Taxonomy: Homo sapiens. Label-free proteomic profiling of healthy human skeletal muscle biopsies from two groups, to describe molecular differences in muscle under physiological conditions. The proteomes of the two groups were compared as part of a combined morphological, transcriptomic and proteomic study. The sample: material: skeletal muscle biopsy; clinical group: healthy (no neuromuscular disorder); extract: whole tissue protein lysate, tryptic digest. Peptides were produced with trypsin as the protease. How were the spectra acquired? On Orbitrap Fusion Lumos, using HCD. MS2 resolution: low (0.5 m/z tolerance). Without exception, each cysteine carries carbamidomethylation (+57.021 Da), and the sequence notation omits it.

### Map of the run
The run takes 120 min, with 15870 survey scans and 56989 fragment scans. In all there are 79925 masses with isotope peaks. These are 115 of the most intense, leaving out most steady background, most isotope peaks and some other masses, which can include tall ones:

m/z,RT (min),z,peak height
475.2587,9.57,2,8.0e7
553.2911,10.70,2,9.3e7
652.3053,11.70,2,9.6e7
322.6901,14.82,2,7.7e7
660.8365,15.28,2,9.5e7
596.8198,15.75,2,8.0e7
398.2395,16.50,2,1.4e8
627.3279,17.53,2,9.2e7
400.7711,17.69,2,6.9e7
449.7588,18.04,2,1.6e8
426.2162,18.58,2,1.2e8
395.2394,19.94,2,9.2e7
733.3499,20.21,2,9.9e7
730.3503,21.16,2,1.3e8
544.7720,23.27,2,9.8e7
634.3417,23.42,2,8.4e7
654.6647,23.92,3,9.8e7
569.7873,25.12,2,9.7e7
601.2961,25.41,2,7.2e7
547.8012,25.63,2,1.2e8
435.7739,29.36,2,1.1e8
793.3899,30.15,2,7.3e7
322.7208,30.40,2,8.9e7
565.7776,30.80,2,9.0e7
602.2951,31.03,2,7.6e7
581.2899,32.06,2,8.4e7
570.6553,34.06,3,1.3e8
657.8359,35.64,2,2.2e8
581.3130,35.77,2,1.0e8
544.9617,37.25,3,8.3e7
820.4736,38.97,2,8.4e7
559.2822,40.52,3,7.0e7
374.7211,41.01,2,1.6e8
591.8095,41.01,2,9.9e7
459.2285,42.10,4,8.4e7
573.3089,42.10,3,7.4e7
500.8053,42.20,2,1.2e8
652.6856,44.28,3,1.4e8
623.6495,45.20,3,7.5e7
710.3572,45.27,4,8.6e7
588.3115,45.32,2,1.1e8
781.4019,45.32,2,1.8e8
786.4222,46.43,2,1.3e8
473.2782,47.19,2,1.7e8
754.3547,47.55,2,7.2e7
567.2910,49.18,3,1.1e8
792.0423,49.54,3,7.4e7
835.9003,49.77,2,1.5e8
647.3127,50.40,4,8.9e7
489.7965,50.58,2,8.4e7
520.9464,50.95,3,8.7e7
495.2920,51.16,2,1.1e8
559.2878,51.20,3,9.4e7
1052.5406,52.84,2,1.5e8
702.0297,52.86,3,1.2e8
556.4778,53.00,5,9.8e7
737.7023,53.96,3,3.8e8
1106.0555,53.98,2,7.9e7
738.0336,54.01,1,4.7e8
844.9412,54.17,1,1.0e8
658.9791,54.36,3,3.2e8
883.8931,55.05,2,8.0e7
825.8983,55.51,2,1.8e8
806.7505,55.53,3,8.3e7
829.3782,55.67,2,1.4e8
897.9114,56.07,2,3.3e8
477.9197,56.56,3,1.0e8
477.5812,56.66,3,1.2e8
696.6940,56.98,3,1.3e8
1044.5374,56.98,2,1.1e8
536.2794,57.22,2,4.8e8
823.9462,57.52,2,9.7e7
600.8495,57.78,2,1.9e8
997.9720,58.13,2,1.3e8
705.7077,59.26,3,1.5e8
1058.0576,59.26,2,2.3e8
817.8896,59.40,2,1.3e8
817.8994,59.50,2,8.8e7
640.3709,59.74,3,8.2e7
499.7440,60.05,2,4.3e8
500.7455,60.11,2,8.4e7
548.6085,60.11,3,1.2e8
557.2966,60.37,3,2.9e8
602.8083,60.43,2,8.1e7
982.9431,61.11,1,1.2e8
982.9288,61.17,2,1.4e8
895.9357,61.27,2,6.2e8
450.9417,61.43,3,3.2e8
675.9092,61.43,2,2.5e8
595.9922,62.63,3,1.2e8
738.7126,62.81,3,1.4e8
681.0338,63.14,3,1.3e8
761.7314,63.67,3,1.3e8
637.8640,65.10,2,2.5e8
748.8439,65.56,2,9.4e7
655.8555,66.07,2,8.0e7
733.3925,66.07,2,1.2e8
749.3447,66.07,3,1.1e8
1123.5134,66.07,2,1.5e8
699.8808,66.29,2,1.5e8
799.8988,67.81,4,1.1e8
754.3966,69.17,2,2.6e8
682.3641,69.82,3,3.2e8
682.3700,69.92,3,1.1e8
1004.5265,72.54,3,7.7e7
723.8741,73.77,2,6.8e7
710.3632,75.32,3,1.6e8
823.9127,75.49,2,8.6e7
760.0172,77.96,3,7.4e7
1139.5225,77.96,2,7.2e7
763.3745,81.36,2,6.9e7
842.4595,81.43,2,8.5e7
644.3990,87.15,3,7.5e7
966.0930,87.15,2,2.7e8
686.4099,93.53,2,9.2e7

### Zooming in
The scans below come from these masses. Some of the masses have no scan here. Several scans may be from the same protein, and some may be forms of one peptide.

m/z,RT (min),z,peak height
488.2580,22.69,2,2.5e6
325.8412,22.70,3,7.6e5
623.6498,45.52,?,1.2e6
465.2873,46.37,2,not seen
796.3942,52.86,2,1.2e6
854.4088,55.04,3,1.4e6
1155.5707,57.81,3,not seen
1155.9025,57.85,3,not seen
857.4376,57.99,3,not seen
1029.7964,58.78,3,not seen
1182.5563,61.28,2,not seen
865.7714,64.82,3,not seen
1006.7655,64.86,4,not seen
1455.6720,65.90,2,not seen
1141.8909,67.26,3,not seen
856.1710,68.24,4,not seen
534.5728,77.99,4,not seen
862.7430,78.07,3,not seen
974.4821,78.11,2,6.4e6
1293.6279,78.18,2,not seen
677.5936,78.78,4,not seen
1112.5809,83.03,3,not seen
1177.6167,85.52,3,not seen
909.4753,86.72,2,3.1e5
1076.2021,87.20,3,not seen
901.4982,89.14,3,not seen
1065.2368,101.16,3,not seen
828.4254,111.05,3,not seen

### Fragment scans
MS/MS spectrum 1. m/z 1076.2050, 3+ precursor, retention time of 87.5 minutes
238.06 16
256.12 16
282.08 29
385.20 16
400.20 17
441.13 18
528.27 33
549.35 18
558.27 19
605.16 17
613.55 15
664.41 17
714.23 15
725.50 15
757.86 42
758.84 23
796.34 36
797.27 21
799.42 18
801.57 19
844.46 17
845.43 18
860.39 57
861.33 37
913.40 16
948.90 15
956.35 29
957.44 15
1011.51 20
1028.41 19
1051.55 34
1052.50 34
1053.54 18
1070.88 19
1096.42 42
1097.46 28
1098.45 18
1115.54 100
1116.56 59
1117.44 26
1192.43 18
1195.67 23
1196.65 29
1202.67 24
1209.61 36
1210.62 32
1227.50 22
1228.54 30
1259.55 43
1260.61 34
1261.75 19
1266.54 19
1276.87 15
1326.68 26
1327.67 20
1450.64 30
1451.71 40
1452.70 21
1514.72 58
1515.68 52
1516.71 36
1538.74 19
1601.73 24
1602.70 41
Match: AN[+0.9840]NNIDALEASIVISVSPSAGSPSAP[+15.9949]GSSMPIR (medium, 70%); or AN[+0.9840]NNIDALEASIVISVSPSAGSPSAPGSSM[+15.9949]PIR (very low, 5%); or ANNN[+0.9840]IDALEASIVISVSPSAGSPSAPGSSM[+15.9949]PIR (very low, 5%); or ANN[+0.9840]NIDALEASIVISVSPSAGSPSAPGSSM[+15.9949]PIR (very low, 5%)
Identified fragments (best match): y_3 at 385.20, b_5 at 528.27, b_7 at 714.23, y_16++ at 757.86, a_8 at 799.42, y_17++ at 801.57, y_8 at 860.39, y_8 isotope at 861.33, y_9-H2O at 913.40, b_19++ at 948.90, b_9 at 956.35, b_9 isotope at 957.44, y_11 at 1115.54, y_11 isotope at 1116.56, y_12 at 1202.67, b_12-H2O at 1209.61, b_12-H2O isotope at 1210.62, b_12 at 1227.50, y_13 at 1259.55, y_13 isotope at 1260.61, b_13 at 1326.68, b_13 isotope at 1327.67, y_16 at 1514.72, y_16 isotope at 1515.68, y_17 at 1601.73

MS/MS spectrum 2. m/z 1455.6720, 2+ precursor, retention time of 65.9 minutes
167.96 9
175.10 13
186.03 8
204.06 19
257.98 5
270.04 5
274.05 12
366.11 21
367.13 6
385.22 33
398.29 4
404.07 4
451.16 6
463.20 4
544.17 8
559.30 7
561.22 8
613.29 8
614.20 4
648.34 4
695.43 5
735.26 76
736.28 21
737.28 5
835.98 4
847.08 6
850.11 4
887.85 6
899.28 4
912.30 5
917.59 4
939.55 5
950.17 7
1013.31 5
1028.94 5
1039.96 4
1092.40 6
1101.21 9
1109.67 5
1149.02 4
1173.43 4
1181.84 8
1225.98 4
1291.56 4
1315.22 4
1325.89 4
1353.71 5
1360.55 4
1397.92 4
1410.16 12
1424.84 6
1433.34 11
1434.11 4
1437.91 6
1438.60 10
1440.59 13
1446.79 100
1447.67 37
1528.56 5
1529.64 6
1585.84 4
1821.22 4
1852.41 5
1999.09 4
Match: RLDLTYSFLGSQGIGQCYDSSPCER via the M+1 peak (high, 98%)
Identified fragments: y_1 at 175.10, b_2 at 270.04, b_3 at 385.22, y_4-NH3 at 544.17, y_4 at 561.22, y_5 at 648.34, y_6 at 735.26, y_8 at 1013.31, b_9 at 1109.67, y_9 at 1173.43, a_12 at 1353.71, b_13 at 1438.60, y_13 at 1528.56, y_13 isotope at 1529.64

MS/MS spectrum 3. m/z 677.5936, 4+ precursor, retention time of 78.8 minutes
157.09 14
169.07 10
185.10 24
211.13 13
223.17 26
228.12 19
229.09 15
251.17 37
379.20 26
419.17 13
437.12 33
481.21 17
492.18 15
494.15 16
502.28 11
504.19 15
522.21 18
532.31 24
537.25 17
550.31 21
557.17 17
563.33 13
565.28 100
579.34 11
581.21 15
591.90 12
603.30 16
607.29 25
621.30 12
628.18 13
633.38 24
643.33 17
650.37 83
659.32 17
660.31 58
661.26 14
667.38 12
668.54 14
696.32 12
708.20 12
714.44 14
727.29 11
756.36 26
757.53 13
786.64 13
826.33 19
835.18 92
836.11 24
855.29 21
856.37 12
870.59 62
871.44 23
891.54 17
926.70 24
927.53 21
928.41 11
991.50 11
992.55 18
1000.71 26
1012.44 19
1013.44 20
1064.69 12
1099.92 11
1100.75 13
Match: unknown

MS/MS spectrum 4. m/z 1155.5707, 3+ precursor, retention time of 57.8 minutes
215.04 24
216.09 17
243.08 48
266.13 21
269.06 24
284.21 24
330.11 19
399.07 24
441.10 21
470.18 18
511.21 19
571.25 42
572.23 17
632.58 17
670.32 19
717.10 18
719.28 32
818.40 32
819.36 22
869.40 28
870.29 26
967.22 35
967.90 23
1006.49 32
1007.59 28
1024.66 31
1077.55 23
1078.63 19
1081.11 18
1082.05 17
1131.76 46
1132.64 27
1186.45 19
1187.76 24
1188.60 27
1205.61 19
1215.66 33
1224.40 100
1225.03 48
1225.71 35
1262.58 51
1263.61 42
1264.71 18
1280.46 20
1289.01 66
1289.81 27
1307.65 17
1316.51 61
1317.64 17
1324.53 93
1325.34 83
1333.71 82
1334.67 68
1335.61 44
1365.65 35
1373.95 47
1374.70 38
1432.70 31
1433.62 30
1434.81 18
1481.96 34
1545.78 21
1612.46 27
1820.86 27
Match: IESSSSQVAEGQTLDLNCLVAGQAHAQVTWHK (high, 99%)
Identified fragments: a_2 at 215.04, b_2 at 243.08, y_2-H2O at 266.13, y_2 at 284.21, b_3 at 330.11, b_4-H2O at 399.07, y_3 at 470.18, y_4 at 571.25, y_4 isotope at 572.23, y_5 at 670.32, y_13++ at 717.10, b_7 at 719.28, b_8 at 818.40, b_8 isotope at 819.36, y_7 at 869.40, y_17++ at 967.22, y_8 at 1006.49, y_18++ at 1024.66, y_9 at 1077.55, y_9 isotope at 1078.63, y_19++ at 1081.11, y_20++ at 1131.76, b_12-NH3 at 1186.45, y_10-NH3 at 1188.60, y_10 at 1205.61, y_22++ at 1224.40, y_11 at 1262.58, y_11 isotope at 1263.61, y_23++ at 1289.01, y_24++ at 1324.53, y_12 at 1333.71, y_12 isotope at 1334.67, y_25++ at 1373.95, y_13 at 1432.70, y_13 isotope at 1433.62, y_14 at 1545.78

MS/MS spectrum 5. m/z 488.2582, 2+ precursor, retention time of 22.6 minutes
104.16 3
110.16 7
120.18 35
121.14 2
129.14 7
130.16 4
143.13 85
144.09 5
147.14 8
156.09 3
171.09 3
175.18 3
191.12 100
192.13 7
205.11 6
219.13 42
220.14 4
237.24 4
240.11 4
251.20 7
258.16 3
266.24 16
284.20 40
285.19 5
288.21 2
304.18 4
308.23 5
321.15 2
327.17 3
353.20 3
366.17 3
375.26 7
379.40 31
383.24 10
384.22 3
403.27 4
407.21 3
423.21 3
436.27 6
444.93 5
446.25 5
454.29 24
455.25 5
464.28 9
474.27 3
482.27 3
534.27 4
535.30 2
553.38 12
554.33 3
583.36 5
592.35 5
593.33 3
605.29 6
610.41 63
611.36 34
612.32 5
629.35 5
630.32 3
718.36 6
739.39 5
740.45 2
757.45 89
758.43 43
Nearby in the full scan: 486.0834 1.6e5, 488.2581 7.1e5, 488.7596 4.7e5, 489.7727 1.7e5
Match: SMFGVAVHK (high, 99%)
Identified fragments: imm(M) at 104.16, imm(H) at 110.16, imm(F) at 120.18, y_1-H2O at 129.14, y_1 at 147.14, a_2 at 191.12, b_2 at 219.13, y_2-H2O at 266.24, y_2 at 284.20, b_3 at 366.17, y_7++ at 379.40, y_3 at 383.24, y_3 isotope at 384.22, b_4 at 423.21, y_4 at 454.29, y_4 isotope at 455.25, y_5 at 553.38, y_5 isotope at 554.33, y_6 at 610.41, y_7 at 757.45, y_7 isotope at 758.43

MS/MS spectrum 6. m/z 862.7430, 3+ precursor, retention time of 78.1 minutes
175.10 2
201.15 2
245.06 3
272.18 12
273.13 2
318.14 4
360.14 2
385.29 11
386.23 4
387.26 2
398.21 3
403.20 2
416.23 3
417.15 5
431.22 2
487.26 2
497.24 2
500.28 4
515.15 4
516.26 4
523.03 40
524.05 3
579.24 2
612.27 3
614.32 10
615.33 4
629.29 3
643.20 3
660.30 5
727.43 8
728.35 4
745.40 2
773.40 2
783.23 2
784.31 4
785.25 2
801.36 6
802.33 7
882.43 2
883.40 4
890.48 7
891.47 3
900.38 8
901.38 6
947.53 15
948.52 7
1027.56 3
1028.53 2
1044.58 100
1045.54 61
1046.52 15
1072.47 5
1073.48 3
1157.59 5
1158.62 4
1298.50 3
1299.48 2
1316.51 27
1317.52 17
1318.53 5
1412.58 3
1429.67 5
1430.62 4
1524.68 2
Match: TGAGEVNGDVGDEDLLPGYLNDIPR (fairly high, 90%)
Identified fragments: y_1 at 175.10, y_2 at 272.18, y_3 at 385.29, y_3 isotope at 386.23, b_5-H2O at 398.21, b_5 at 416.23, b_6-H2O at 497.24, y_4 at 500.28, b_6 at 515.15, y_9++ at 523.03, b_7-NH3 at 612.27, y_5 at 614.32, y_5 isotope at 615.33, b_7 at 629.29, y_6 at 727.43, y_6 isotope at 728.35, a_9 at 773.40, b_9-NH3 at 784.31, b_9-NH3 isotope at 785.25, b_9 at 801.36, b_10-H2O at 882.43, b_10-NH3 at 883.40, y_7 at 890.48, y_7 isotope at 891.47, b_10 at 900.38, b_10 isotope at 901.38, y_8 at 947.53, y_8 isotope at 948.52, y_9 at 1044.58, y_9 isotope at 1045.54, b_12 at 1072.47, b_12 isotope at 1073.48, y_10 at 1157.59, y_10 isotope at 1158.62, b_14-H2O at 1298.50, b_14 at 1316.51, b_14 isotope at 1317.52, b_15-NH3 at 1412.58, b_15 at 1429.67, b_15 isotope at 1430.62, b_16-H2O at 1524.68

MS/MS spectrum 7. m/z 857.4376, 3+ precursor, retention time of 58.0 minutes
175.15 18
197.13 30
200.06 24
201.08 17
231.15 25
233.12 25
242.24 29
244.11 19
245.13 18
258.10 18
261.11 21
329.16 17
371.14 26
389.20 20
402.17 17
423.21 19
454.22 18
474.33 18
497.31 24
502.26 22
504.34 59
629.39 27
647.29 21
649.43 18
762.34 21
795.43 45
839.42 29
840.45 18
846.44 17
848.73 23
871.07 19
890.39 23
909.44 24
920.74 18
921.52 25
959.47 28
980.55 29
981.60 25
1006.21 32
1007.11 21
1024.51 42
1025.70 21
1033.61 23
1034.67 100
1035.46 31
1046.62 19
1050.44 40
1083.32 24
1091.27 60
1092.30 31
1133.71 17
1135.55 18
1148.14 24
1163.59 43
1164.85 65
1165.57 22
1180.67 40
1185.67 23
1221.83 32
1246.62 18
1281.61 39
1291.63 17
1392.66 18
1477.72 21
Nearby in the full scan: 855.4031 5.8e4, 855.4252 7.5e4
Match: KLFIGGLSFETTDDSLREHFEK via the M+1 peak (fairly high, 90%)
Identified fragments: b_2 at 242.24, y_2-H2O at 258.10, b_3 at 389.20, y_3 at 423.21, a_4 at 474.33, b_4 at 502.26, y_15++ at 920.74, y_17++ at 1006.21, y_18++ at 1034.67, y_19++ at 1091.27, y_20++ at 1164.85, y_12 at 1477.72

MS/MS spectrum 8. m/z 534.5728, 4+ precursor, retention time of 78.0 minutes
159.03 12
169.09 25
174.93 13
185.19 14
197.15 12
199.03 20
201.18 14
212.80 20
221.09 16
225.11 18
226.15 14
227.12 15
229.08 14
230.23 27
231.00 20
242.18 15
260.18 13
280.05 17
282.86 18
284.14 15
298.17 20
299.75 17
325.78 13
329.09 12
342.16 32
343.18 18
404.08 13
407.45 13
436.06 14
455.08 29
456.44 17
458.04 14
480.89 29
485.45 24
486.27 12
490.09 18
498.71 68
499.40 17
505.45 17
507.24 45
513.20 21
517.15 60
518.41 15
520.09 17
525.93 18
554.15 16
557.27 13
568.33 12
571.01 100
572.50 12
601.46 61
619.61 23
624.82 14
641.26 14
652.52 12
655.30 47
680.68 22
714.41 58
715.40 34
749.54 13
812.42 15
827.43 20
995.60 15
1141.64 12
Match: KKEVVLDNVDPAILDLIIK (high, 99%)
Identified fragments: y_2-H2O at 242.18, y_2 at 260.18, b_4 at 485.45, y_9++ at 498.71, b_9++ at 513.20, b_10++ at 571.01, y_5 at 601.46, b_11++ at 619.61, b_12++ at 655.30, y_6 at 714.41, y_6 isotope at 715.40, b_7 at 812.42, y_7 at 827.43, y_9 at 995.60

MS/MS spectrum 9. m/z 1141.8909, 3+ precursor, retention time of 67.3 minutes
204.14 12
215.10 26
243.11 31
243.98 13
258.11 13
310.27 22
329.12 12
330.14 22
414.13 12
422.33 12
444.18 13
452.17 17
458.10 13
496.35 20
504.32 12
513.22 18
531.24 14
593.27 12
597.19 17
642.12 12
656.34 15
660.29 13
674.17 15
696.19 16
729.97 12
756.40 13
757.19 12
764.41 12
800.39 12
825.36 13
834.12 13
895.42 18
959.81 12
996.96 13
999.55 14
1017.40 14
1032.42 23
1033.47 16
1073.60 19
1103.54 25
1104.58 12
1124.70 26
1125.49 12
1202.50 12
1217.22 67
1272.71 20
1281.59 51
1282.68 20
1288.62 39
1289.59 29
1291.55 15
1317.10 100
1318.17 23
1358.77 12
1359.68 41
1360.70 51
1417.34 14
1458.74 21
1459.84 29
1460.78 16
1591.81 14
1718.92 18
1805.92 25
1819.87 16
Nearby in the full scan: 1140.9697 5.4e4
Match: IESSSSTVAEGQTLDLSCVVAGQAHAQ[+0.9840]VTWYK (low, 45%); or IESSSSTVAEGQTLDLSCVVAGQ[+0.9840]AHAQVTWYK (very low, 30%); or another sequence or form (very low, 25%)
Identified fragments (best match): a_2 at 215.10, b_2 at 243.11, y_2 at 310.27, b_3 at 330.14, y_3 at 496.35, b_5 at 504.32, y_6 at 825.36, y_18++ at 1017.40, y_29+++ or b_20++ at 1032.42, y_9 at 1104.58, y_20++ at 1124.70, y_22++ at 1217.22, y_23-H2O++ or y_11-NH3 at 1272.71, y_23++ at 1281.59, y_24++ at 1317.10, y_12 at 1360.70, y_26++ at 1417.34, y_13 at 1459.84, y_15 at 1718.92, y_16 at 1805.92

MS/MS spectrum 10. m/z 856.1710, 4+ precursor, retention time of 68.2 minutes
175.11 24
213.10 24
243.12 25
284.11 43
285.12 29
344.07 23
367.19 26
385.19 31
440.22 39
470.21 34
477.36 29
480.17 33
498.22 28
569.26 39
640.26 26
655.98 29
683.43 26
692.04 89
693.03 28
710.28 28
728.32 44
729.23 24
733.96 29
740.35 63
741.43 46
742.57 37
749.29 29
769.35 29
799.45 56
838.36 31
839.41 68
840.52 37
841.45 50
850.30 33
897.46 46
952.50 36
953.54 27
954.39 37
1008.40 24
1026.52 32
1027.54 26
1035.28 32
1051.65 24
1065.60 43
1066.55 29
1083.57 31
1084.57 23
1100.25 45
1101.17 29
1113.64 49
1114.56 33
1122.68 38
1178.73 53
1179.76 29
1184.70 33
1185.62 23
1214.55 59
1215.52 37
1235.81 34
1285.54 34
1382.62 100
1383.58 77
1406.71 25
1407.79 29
Match: FHEFHSPALEDADFENKPMILLVGQYSTGK via the M+1 peak (medium, 75%); or another sequence or form (very low, 25%)
Identified fragments: b_8++ at 477.36, b_11++ at 655.98, y_6 at 683.43, y_7 at 740.35, b_13++ at 749.29, y_8 at 839.41, y_8 isotope at 840.52, y_9 at 952.50, y_9 isotope at 953.54, y_26+++ at 954.39, b_17++ at 1008.40, y_10 at 1065.60, y_20++ at 1113.64, y_11 or b_20++ at 1178.73, y_13 at 1406.71

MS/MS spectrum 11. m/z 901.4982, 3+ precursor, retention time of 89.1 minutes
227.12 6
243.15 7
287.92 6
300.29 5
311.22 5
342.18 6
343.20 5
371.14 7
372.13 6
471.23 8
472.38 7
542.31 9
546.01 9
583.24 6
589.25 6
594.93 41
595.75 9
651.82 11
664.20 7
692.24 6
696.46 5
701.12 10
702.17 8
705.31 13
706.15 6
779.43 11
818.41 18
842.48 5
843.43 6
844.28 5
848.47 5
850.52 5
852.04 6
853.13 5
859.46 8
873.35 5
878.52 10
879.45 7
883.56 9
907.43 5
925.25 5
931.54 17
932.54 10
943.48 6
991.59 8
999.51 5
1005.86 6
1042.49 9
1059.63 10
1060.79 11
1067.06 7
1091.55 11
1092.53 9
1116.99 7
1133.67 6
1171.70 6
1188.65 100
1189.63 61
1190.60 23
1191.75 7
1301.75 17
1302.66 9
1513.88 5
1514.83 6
Match: KDQVAYLIQQNVIPPFCNLLTVK via the M+1 peak (medium, 80%); or KDQVAYLIQQNVIPPFCN[+0.9840]LLTVK (very low, 10%); or another sequence or form (very low, 10%)
Identified fragments (best match): b_2-NH3 at 227.12, b_4 at 471.23, b_5 at 542.31, b_11++ or y_11++ at 651.82, y_12++ or b_12++ at 701.12, b_6 at 705.31, b_6 isotope at 706.15, b_7 at 818.41, b_8 at 931.54, b_8 isotope at 932.54, b_9-NH3 at 1042.49, b_9 at 1059.63, y_9 at 1091.55, y_9 isotope at 1092.53, y_10-NH3 at 1171.70, y_10 at 1188.65, y_10 isotope at 1189.63, y_11 or b_11 at 1301.75, b_13 at 1513.88, y_13 at 1514.83

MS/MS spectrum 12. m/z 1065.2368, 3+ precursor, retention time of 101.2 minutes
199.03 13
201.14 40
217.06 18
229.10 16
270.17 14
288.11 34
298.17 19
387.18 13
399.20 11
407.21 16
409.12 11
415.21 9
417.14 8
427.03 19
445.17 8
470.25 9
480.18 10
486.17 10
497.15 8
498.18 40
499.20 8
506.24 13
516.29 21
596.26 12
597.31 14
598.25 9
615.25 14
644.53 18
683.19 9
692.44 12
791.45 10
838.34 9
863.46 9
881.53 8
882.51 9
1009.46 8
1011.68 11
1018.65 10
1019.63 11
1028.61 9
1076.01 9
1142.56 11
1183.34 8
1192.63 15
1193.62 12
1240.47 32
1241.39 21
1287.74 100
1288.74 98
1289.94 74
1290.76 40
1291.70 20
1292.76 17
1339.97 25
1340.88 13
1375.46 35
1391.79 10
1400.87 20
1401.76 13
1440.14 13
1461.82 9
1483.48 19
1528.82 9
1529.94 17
Match: EVSEAVVDTLESEYLKIPGDQ[+0.9840]VVSVVFIK (medium, 65%); or EVSEAVVDTLESEYLKIPGDQVVSVVFIK via the M+1 peak (very low, 15%); or another sequence or form (very low, 20%)
Identified fragments (best match): a_2 at 201.14, b_2 at 229.10, a_3 at 288.11, b_3-H2O at 298.17, y_3 at 407.21, b_4 at 445.17, b_5-H2O at 498.18, b_5-H2O isotope at 499.20, y_4 at 506.24, b_5 at 516.29, b_6-H2O at 597.31, b_6 at 615.25, y_6 at 692.44, y_7 at 791.45, y_18++ at 1011.68, y_9 at 1019.63, y_19++ at 1076.01, y_21++ at 1183.34, y_22++ at 1240.47, y_12 at 1288.74, y_12 isotope at 1289.94, y_24++ at 1339.97, y_25++ at 1375.46, y_26++ at 1440.14, y_27++ at 1483.48, y_14 at 1529.94

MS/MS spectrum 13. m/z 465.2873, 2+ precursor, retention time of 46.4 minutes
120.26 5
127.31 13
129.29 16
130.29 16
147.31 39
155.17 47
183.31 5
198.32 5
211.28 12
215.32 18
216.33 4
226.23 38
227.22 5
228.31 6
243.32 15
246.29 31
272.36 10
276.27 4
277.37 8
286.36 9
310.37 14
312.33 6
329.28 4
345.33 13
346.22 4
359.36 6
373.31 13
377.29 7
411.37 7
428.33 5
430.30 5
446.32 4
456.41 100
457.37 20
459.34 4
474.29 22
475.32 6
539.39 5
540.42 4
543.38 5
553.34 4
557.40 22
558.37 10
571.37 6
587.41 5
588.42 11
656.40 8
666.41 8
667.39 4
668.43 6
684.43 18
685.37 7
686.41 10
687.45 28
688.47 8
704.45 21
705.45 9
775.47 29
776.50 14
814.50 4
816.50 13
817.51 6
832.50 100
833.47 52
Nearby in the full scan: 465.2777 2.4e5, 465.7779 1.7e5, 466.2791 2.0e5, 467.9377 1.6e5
Match: LITQDLVK (high, 99%)
Identified fragments: y_1-H2O at 129.29, y_1 at 147.31, y_2-H2O at 228.31, y_2 at 246.29, b_3-H2O at 310.37, y_3 at 359.36, a_4 at 428.33, y_4 at 474.29, y_4 isotope at 475.32, a_5 at 543.38, b_5-H2O at 553.34, b_5 at 571.37, b_6-H2O at 666.41, b_6 at 684.43, y_6-NH3 at 686.41, y_7 at 816.50, y_7 isotope at 817.51

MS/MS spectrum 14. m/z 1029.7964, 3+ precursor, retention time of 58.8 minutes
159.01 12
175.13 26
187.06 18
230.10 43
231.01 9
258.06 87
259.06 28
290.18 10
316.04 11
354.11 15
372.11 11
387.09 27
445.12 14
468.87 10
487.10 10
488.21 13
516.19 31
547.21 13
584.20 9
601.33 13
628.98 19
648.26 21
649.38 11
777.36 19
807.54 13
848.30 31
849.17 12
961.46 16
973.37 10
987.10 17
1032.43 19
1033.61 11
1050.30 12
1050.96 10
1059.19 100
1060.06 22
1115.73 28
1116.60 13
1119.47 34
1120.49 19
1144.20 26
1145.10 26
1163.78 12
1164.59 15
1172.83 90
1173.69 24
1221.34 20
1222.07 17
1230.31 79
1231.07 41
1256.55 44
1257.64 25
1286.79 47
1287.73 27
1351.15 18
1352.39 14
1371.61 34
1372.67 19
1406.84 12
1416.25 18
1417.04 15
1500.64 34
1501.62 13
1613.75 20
Match: AWEELDGGLGSCQALEDHSALAETQEDR (high, 99%)
Identified fragments: imm(W) at 159.01, y_1 at 175.13, a_2 at 230.10, b_2 at 258.06, y_2 at 290.18, b_3 at 387.09, a_4 at 488.21, b_4 at 516.19, y_4 at 547.21, y_11++ at 628.98, y_5 at 648.26, y_5 isotope at 649.38, y_6 at 777.36, y_14++ at 807.54, y_7 at 848.30, y_7 isotope at 849.17, y_8 at 961.46, y_17++ at 987.10, y_9 at 1032.43, y_9 isotope at 1033.61, y_19++ at 1059.19, y_20++ at 1115.73, y_10 at 1119.47, y_21++ at 1144.20, y_22++ at 1172.83, y_23++ at 1230.31, y_11 at 1256.55, y_11 isotope at 1257.64, y_24++ at 1286.79, y_25++ at 1351.15, y_12 at 1371.61, y_12 isotope at 1372.67, y_13 at 1500.64, y_13 isotope at 1501.62, y_14 at 1613.75

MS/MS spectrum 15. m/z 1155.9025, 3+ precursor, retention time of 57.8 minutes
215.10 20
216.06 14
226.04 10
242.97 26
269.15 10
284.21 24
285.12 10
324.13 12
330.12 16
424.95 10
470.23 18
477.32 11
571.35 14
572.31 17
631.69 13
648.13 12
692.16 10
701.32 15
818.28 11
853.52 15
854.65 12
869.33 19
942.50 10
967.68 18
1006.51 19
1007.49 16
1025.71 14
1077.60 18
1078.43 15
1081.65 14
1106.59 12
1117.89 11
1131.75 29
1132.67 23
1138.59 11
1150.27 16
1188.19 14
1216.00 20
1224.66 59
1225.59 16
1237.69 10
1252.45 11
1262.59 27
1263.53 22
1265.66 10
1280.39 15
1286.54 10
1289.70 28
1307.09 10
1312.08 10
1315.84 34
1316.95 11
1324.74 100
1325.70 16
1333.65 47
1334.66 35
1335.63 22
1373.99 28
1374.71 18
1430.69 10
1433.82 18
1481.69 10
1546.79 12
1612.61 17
Match: IESSSSQVAEGQTLDLNCLVAGQ[+0.9840]AHAQVTWHK (low, 40%); or IESSSSQVAEGQTLDLN[+0.9840]CLVAGQAHAQVTWHK (very low, 35%); or another sequence or form (very low, 25%)
Identified fragments (best match): a_2 at 215.10, b_2 at 242.97, y_2 at 284.21, b_3 at 330.12, y_3 at 470.23, y_4 at 571.35, b_7-H2O at 701.32, b_8 at 818.28, y_7 at 869.33, y_17++ at 967.68, y_8 at 1006.51, y_9 at 1077.60, y_9 isotope at 1078.43, y_19++ at 1081.65, precursor-H2O+++ at 1150.27, y_22++ at 1224.66, b_13-H2O at 1286.54, y_24-H2O++ at 1315.84, y_24++ at 1324.74, y_13 at 1433.82, y_27++ at 1481.69, y_14 at 1546.79, y_30++ at 1612.61

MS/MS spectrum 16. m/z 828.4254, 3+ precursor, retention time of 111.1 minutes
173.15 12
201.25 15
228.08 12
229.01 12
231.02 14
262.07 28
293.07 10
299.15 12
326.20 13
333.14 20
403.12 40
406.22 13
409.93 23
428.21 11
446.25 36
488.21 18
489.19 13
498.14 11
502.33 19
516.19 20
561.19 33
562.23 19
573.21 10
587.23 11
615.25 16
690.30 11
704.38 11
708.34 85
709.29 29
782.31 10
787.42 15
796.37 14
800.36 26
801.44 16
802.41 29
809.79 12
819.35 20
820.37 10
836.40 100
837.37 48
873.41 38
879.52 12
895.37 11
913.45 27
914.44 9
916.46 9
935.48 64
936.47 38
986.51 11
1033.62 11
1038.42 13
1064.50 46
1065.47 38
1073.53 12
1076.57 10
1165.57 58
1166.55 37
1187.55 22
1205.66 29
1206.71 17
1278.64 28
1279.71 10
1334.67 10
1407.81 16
Match: LSSDIVGQLYELTEVQFDLASR (high, 99%)
Identified fragments: a_2 at 173.15, y_2 at 262.07, y_3 at 333.14, b_4 at 403.12, y_4-H2O at 428.21, y_4 at 446.25, a_5 at 488.21, b_5-H2O at 498.14, b_5 at 516.19, y_5 at 561.19, b_6 at 615.25, y_6-H2O at 690.30, y_12++ at 704.38, y_6 at 708.34, y_6 isotope at 709.29, b_8-H2O at 782.31, b_8 at 800.36, b_8 isotope at 801.44, y_7-NH3 at 819.35, y_7-NH3 isotope at 820.37, y_7 at 836.40, y_7 isotope at 837.37, b_16-H2O++ at 879.52, b_9-H2O at 895.37, b_9 at 913.45, b_9 isotope at 914.44, y_8 at 935.48, y_8 isotope at 936.47, y_9 at 1064.50, y_9 isotope at 1065.47, b_10 at 1076.57, y_10 at 1165.57, y_10 isotope at 1166.55, b_11-H2O at 1187.55, b_11 at 1205.66, b_11 isotope at 1206.71, y_11 at 1278.64, y_11 isotope at 1279.71, y_12 at 1407.81

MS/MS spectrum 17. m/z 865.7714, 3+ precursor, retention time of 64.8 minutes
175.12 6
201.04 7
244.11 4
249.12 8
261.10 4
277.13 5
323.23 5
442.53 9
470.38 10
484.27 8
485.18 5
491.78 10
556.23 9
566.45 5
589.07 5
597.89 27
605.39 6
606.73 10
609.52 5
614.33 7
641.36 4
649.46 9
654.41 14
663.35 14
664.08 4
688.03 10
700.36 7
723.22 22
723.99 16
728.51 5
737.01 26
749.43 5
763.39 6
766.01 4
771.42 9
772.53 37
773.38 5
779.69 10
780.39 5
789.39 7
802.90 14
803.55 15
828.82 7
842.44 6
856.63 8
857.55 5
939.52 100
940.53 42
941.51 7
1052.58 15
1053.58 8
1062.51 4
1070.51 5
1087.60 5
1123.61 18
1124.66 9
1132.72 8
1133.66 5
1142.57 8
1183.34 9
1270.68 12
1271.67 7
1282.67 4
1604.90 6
Match: RRGSS[+79.9663]GSVDETLFALPAASEPVIR (very low, 35%); or RRGS[+79.9663]SGSVDETLFALPAASEPVIR (very low, 35%); or RRGSSGS[+79.9663]VDETLFALPAASEPVIR (very low, 25%)
Identified fragments (best match): y_1 at 175.12, b_12+++ or b_9-H3PO4++ at 442.53, y_9++ at 470.38, y_4 at 484.27, b_9++ or b_13+++ at 491.78, b_10++ at 556.23, b_11-H2O++ at 597.89, b_11++ at 606.73, b_12-H3PO4++ at 614.33, b_12-H2O++ at 654.41, b_12++ at 663.35, b_13-H3PO4++ at 688.03, y_6 at 700.36, b_14-H3PO4++ at 723.22, b_13++ or b_21+++ at 737.01, b_14-H2O++ at 763.39, y_7 at 771.42, b_14++ at 772.53, b_15-H3PO4++ at 779.69, y_8 at 842.44, y_9 at 939.52, y_9 isotope at 940.53, y_10 at 1052.58, y_10 isotope at 1053.58, y_20++ at 1070.51, y_11 at 1123.61, y_11 isotope at 1124.66, y_12 at 1270.68, y_12 isotope at 1271.67

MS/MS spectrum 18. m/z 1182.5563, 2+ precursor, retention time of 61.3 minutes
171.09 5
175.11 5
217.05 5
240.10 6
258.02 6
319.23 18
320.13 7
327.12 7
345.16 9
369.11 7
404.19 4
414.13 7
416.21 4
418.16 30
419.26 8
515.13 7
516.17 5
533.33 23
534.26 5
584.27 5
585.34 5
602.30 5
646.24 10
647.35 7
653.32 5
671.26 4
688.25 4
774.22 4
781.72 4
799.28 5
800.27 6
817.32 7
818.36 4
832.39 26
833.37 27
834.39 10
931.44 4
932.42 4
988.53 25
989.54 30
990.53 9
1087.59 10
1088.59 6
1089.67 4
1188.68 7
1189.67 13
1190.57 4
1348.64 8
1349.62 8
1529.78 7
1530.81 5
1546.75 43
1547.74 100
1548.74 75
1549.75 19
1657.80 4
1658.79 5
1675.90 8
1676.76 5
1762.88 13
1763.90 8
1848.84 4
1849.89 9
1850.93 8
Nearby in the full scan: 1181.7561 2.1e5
Match: not identified

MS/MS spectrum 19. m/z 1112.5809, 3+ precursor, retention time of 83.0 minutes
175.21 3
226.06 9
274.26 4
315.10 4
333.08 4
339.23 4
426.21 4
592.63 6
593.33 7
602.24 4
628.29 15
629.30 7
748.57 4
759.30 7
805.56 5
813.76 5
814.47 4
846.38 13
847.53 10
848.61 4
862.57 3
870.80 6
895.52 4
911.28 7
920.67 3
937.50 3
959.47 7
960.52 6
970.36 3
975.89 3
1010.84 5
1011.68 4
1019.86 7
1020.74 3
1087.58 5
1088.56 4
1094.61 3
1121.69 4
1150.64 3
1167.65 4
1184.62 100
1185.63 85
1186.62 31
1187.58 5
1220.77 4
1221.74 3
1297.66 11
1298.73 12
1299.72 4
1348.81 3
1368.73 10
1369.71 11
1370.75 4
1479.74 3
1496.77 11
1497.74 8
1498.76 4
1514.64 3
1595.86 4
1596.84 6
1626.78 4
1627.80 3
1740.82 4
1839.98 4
Match: CTATN[+0.9840]AAGTTQSHVLLLVQALPQISMPQEVR (low, 45%); or CTATNAAGTTQ[+0.9840]SHVLLLVQALPQISMPQEVR (very low, 35%); or CTATNAAGTTQSHVLLLVQALPQISMPQEVR via the M+1 peak (very low, 5%); or another sequence or form (very low, 15%)
Identified fragments (best match): y_1 at 175.21, y_2 at 274.26, b_3-H2O at 315.10, b_3 at 333.08, b_6-H2O at 602.24, y_5 at 628.29, y_5 isotope at 629.30, y_6 at 759.30, b_16++ at 814.47, y_7 at 846.38, b_18++ at 920.67, y_8 at 959.47, y_9 at 1087.58, y_9 isotope at 1088.56, y_10-NH3 at 1167.65, y_10 at 1184.62, y_10 isotope at 1185.63, y_11 at 1297.66, y_12 at 1368.73, y_13-NH3 at 1479.74, y_13 at 1496.77, y_13 isotope at 1497.74, b_15 at 1514.64, y_14 at 1595.86, b_17 at 1740.82, b_18 at 1839.98

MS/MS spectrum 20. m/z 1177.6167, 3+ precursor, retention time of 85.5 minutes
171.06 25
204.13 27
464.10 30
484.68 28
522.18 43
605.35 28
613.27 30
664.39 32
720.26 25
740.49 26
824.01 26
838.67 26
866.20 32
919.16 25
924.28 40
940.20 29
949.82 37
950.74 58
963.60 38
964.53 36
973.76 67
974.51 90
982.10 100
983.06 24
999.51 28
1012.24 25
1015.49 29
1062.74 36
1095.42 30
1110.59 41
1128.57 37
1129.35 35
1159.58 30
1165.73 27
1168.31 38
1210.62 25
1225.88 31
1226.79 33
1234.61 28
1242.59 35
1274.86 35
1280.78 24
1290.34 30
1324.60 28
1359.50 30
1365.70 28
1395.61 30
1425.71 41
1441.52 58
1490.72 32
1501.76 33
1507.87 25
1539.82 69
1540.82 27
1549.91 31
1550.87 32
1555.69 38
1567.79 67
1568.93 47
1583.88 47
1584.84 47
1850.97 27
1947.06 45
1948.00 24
Match: PSM[+15.9949]PSRPFVPLAVTSPPTLLTVDSVTDTTVTMR via the M+1 peak (fairly high, 90%)
Identified fragments: y_3++ at 204.13, b_11++ or y_11++ at 613.27, b_18++ at 940.20, y_18++ at 974.51, b_9 at 1015.49, y_10 at 1110.59, b_23++ at 1210.62, y_12 at 1324.60, y_13 at 1425.71, y_28++ at 1507.87, b_15 at 1583.88, b_15 isotope at 1584.84, a_18 at 1850.97, y_18 at 1947.06, y_18 isotope at 1948.00

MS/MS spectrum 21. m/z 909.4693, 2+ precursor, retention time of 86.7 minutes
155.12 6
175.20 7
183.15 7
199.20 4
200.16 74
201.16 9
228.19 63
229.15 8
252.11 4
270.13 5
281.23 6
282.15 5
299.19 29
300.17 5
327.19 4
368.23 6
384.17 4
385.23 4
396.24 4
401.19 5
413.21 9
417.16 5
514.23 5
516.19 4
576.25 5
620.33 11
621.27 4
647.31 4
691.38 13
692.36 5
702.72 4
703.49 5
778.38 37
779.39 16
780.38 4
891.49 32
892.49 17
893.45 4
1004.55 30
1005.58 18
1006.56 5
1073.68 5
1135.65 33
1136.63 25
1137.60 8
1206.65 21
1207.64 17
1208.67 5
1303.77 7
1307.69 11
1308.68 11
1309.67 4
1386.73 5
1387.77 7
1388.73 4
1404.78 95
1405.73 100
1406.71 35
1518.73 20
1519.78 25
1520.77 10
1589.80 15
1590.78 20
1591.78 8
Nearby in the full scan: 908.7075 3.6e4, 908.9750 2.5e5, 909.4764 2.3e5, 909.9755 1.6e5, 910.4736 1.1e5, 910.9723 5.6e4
Match: NIANPTAMLLSASNMLR via the M+1 peak (very low, 20%); or NIANPTAMLLSASN[+0.9840]MLR (very low, 15%); or NIAN[+0.9840]PTAMLLSASNMLR (very low, 10%); or another sequence or form (low, 55%)
Identified fragments (best match): y_1 at 175.20, a_2 at 200.16, b_2 at 228.19, y_2-H2O at 270.13, b_3-H2O at 281.23, b_3 at 299.19, a_4 at 385.23, b_4-NH3 at 396.24, y_3-H2O at 401.19, b_4 at 413.21, y_4-NH3 at 516.19, y_5 at 620.33, y_5 isotope at 621.27, y_6 at 691.38, y_6 isotope at 692.36, y_7 at 778.38, y_7 isotope at 779.39, y_8 at 891.49, y_8 isotope at 892.49, y_9 at 1004.55, y_9 isotope at 1005.58, y_10 at 1135.65, y_10 isotope at 1136.63, y_11 at 1206.65, y_11 isotope at 1207.64, y_12 at 1307.69, y_12 isotope at 1308.68, y_13-H2O at 1386.73, y_13-NH3 at 1387.77, y_13-NH3 isotope at 1388.73, y_13 at 1404.78, y_13 isotope at 1405.73, y_14 at 1518.73, y_15 at 1589.80

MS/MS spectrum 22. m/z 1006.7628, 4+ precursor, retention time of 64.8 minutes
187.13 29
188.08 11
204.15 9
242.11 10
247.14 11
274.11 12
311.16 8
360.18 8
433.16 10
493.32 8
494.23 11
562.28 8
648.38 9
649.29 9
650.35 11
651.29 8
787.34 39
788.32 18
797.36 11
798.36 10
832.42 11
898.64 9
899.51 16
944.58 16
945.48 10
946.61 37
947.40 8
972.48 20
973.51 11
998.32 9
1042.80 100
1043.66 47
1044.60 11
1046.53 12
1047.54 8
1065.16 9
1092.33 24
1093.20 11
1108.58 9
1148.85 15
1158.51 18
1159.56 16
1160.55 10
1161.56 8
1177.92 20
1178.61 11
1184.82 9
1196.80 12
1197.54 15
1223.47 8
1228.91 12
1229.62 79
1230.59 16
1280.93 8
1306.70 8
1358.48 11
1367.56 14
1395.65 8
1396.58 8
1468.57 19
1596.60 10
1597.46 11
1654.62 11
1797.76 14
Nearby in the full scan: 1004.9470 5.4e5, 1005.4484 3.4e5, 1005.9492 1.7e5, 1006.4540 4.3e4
Match: LAGPPGPELPVAGEKNEALVPVNSSLQEAWGKPEEEQ[+0.9840]R (low, 40%); or LAGPPGPELPVAGEKNEALVPVN[+0.9840]SSLQEAWGKPEEEQR (very low, 20%); or LAGPPGPELPVAGEKN[+0.9840]EALVPVNSSLQEAWGKPEEEQR (very low, 15%); or LAGPPGPELPVAGEKNEALVPVNSSLQ[+0.9840]EAWGKPEEEQR (very low, 5%); or another sequence or form (very low, 20%)
Identified fragments (best match): b_3 at 242.11, a_4 at 311.16, y_3 at 433.16, b_6 at 493.32, y_4 at 562.28, b_9 at 832.42, y_7-NH3 at 899.51, y_18++ at 1042.80, y_29+++ at 1065.16, y_21++ at 1184.82, y_34+++ at 1229.62, y_36+++ at 1280.93, b_15-H2O at 1395.65

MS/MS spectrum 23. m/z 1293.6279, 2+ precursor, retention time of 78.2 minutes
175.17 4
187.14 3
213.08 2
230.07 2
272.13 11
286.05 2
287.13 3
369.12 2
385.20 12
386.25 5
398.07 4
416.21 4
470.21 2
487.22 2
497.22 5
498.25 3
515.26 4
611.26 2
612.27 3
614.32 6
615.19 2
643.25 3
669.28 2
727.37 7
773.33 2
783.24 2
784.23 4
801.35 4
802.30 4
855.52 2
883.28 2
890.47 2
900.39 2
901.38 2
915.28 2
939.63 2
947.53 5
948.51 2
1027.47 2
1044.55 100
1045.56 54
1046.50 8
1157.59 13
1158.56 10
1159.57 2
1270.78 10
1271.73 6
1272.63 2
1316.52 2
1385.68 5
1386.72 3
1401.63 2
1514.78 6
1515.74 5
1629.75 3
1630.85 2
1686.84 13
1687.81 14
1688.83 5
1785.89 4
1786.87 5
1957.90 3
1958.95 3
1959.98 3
Same neutral mass as scan 6, in a different charge state and at about the same time. The peaks in common include that scan's y_2, y_3, y_5, y_6, y_7, y_8, y_9 and y_10.
Match: TGAGEVNGDVGDEDLLPGYLNDIPR (fairly high, 90%)
Identified fragments: y_1 at 175.17, b_3-NH3 at 213.08, b_3 at 230.07, y_2 at 272.13, b_4 at 287.13, y_3 at 385.20, y_3 isotope at 386.25, b_5-H2O at 398.07, b_5 at 416.21, a_6 at 487.22, b_6-H2O at 497.22, b_6 at 515.26, b_7-H2O at 611.26, b_7-NH3 at 612.27, y_5 at 614.32, y_5 isotope at 615.19, b_8-NH3 at 669.28, y_6 at 727.37, a_9 at 773.33, b_9-H2O at 783.24, b_9-NH3 at 784.23, b_9 at 801.35, b_10-NH3 at 883.28, y_7 at 890.47, b_10 at 900.39, y_8 at 947.53, y_8 isotope at 948.51, y_9 at 1044.55, y_9 isotope at 1045.56, y_10 at 1157.59, y_10 isotope at 1158.56, y_11 at 1270.78, y_11 isotope at 1271.73, b_14 at 1316.52, y_12 at 1385.68, y_12 isotope at 1386.72, a_15 at 1401.63, y_13 at 1514.78, y_13 isotope at 1515.74, y_14 at 1629.75, y_14 isotope at 1630.85, y_15 at 1686.84, y_15 isotope at 1687.81, y_16 at 1785.89, y_16 isotope at 1786.87, y_18 at 1957.90, y_18 isotope at 1958.95

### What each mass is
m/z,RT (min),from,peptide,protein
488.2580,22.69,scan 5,SMFGVAVHK,KLHL41
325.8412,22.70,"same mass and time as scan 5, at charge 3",SMFGVAVHK,KLHL41
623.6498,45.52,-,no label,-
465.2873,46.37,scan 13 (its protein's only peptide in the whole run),LITQDLVK,MAGEB3 (rests on one peptide)
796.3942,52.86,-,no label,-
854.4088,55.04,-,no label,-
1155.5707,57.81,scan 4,IESSSSQVAEGQTLDLNCLVAGQAHAQVTWHK,HSPG2
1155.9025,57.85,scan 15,IESSSSQVAEGQTLDLNCLVAGQ[+0.9840]AHAQVTWHK (only a guess),"HSPG2, if the peptide is right"
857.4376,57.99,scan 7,KLFIGGLSFETTDDSLREHFEK via the M+1 peak,HNRNPA3
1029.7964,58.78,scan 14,AWEELDGGLGSCQALEDHSALAETQEDR,JSRP1
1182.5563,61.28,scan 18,no label,-
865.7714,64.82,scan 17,RRGSS[+79.9663]GSVDETLFALPAASEPVIR (site uncertain),RTN4
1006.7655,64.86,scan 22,LAGPPGPELPVAGEKNEALVPVNSSLQEAWGKPEEEQ[+0.9840]R (only a guess),"FYCO1, if the peptide is right"
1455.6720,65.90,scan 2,RLDLTYSFLGSQGIGQCYDSSPCER via the M+1 peak,HSPG2
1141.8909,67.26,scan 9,IESSSSTVAEGQTLDLSCVVAGQAHAQ[+0.9840]VTWYK (only a guess),"HSPG2, if the peptide is right"
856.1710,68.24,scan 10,FHEFHSPALEDADFENKPMILLVGQYSTGK via the M+1 peak (uncertain),"EHD4, if the peptide is right"
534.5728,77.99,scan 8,KKEVVLDNVDPAILDLIIK,KLHL41
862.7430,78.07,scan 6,TGAGEVNGDVGDEDLLPGYLNDIPR,KLHL41
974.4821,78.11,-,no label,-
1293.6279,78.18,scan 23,TGAGEVNGDVGDEDLLPGYLNDIPR,KLHL41
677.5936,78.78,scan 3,no label,-
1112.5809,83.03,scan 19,CTATN[+0.9840]AAGTTQSHVLLLVQALPQISMPQEVR (modification uncertain),HSPG2
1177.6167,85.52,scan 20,PSM[+15.9949]PSRPFVPLAVTSPPTLLTVDSVTDTTVTMR via the M+1 peak,-
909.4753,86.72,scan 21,NIANPTAMLLSASNMLR via the M+1 peak (only a guess),"IDH3B, if the peptide is right"
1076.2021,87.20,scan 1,AN[+0.9840]NNIDALEASIVISVSPSAGSPSAP[+15.9949]GSSMPIR (site uncertain),HSPG2
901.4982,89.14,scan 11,KDQVAYLIQQNVIPPFCNLLTVK via the M+1 peak (modification uncertain),KPNA4
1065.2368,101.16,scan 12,EVSEAVVDTLESEYLKIPGDQ[+0.9840]VVSVVFIK (uncertain),"HSPG2, if the peptide is right"
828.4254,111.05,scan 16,LSSDIVGQLYELTEVQFDLASR,FYCO1

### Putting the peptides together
- Scans 1, 2, 4 and 19: 4 peptides of Basement membrane-specific heparan sulfate proteoglycan core protein (HSPG2, P98160). These scans cover residues 2441-2472, 2698-2730, 3555-3585 and 4086-4110 of its 4391 residues. Scans 9, 12 and 15 may belong here too.
- Scans 5, 6, 8 and 23: 3 peptides of Kelch-like protein 41 (KLHL41, O60662). These scans cover residues 71-89, 273-297 and 486-494 of its 606 residues.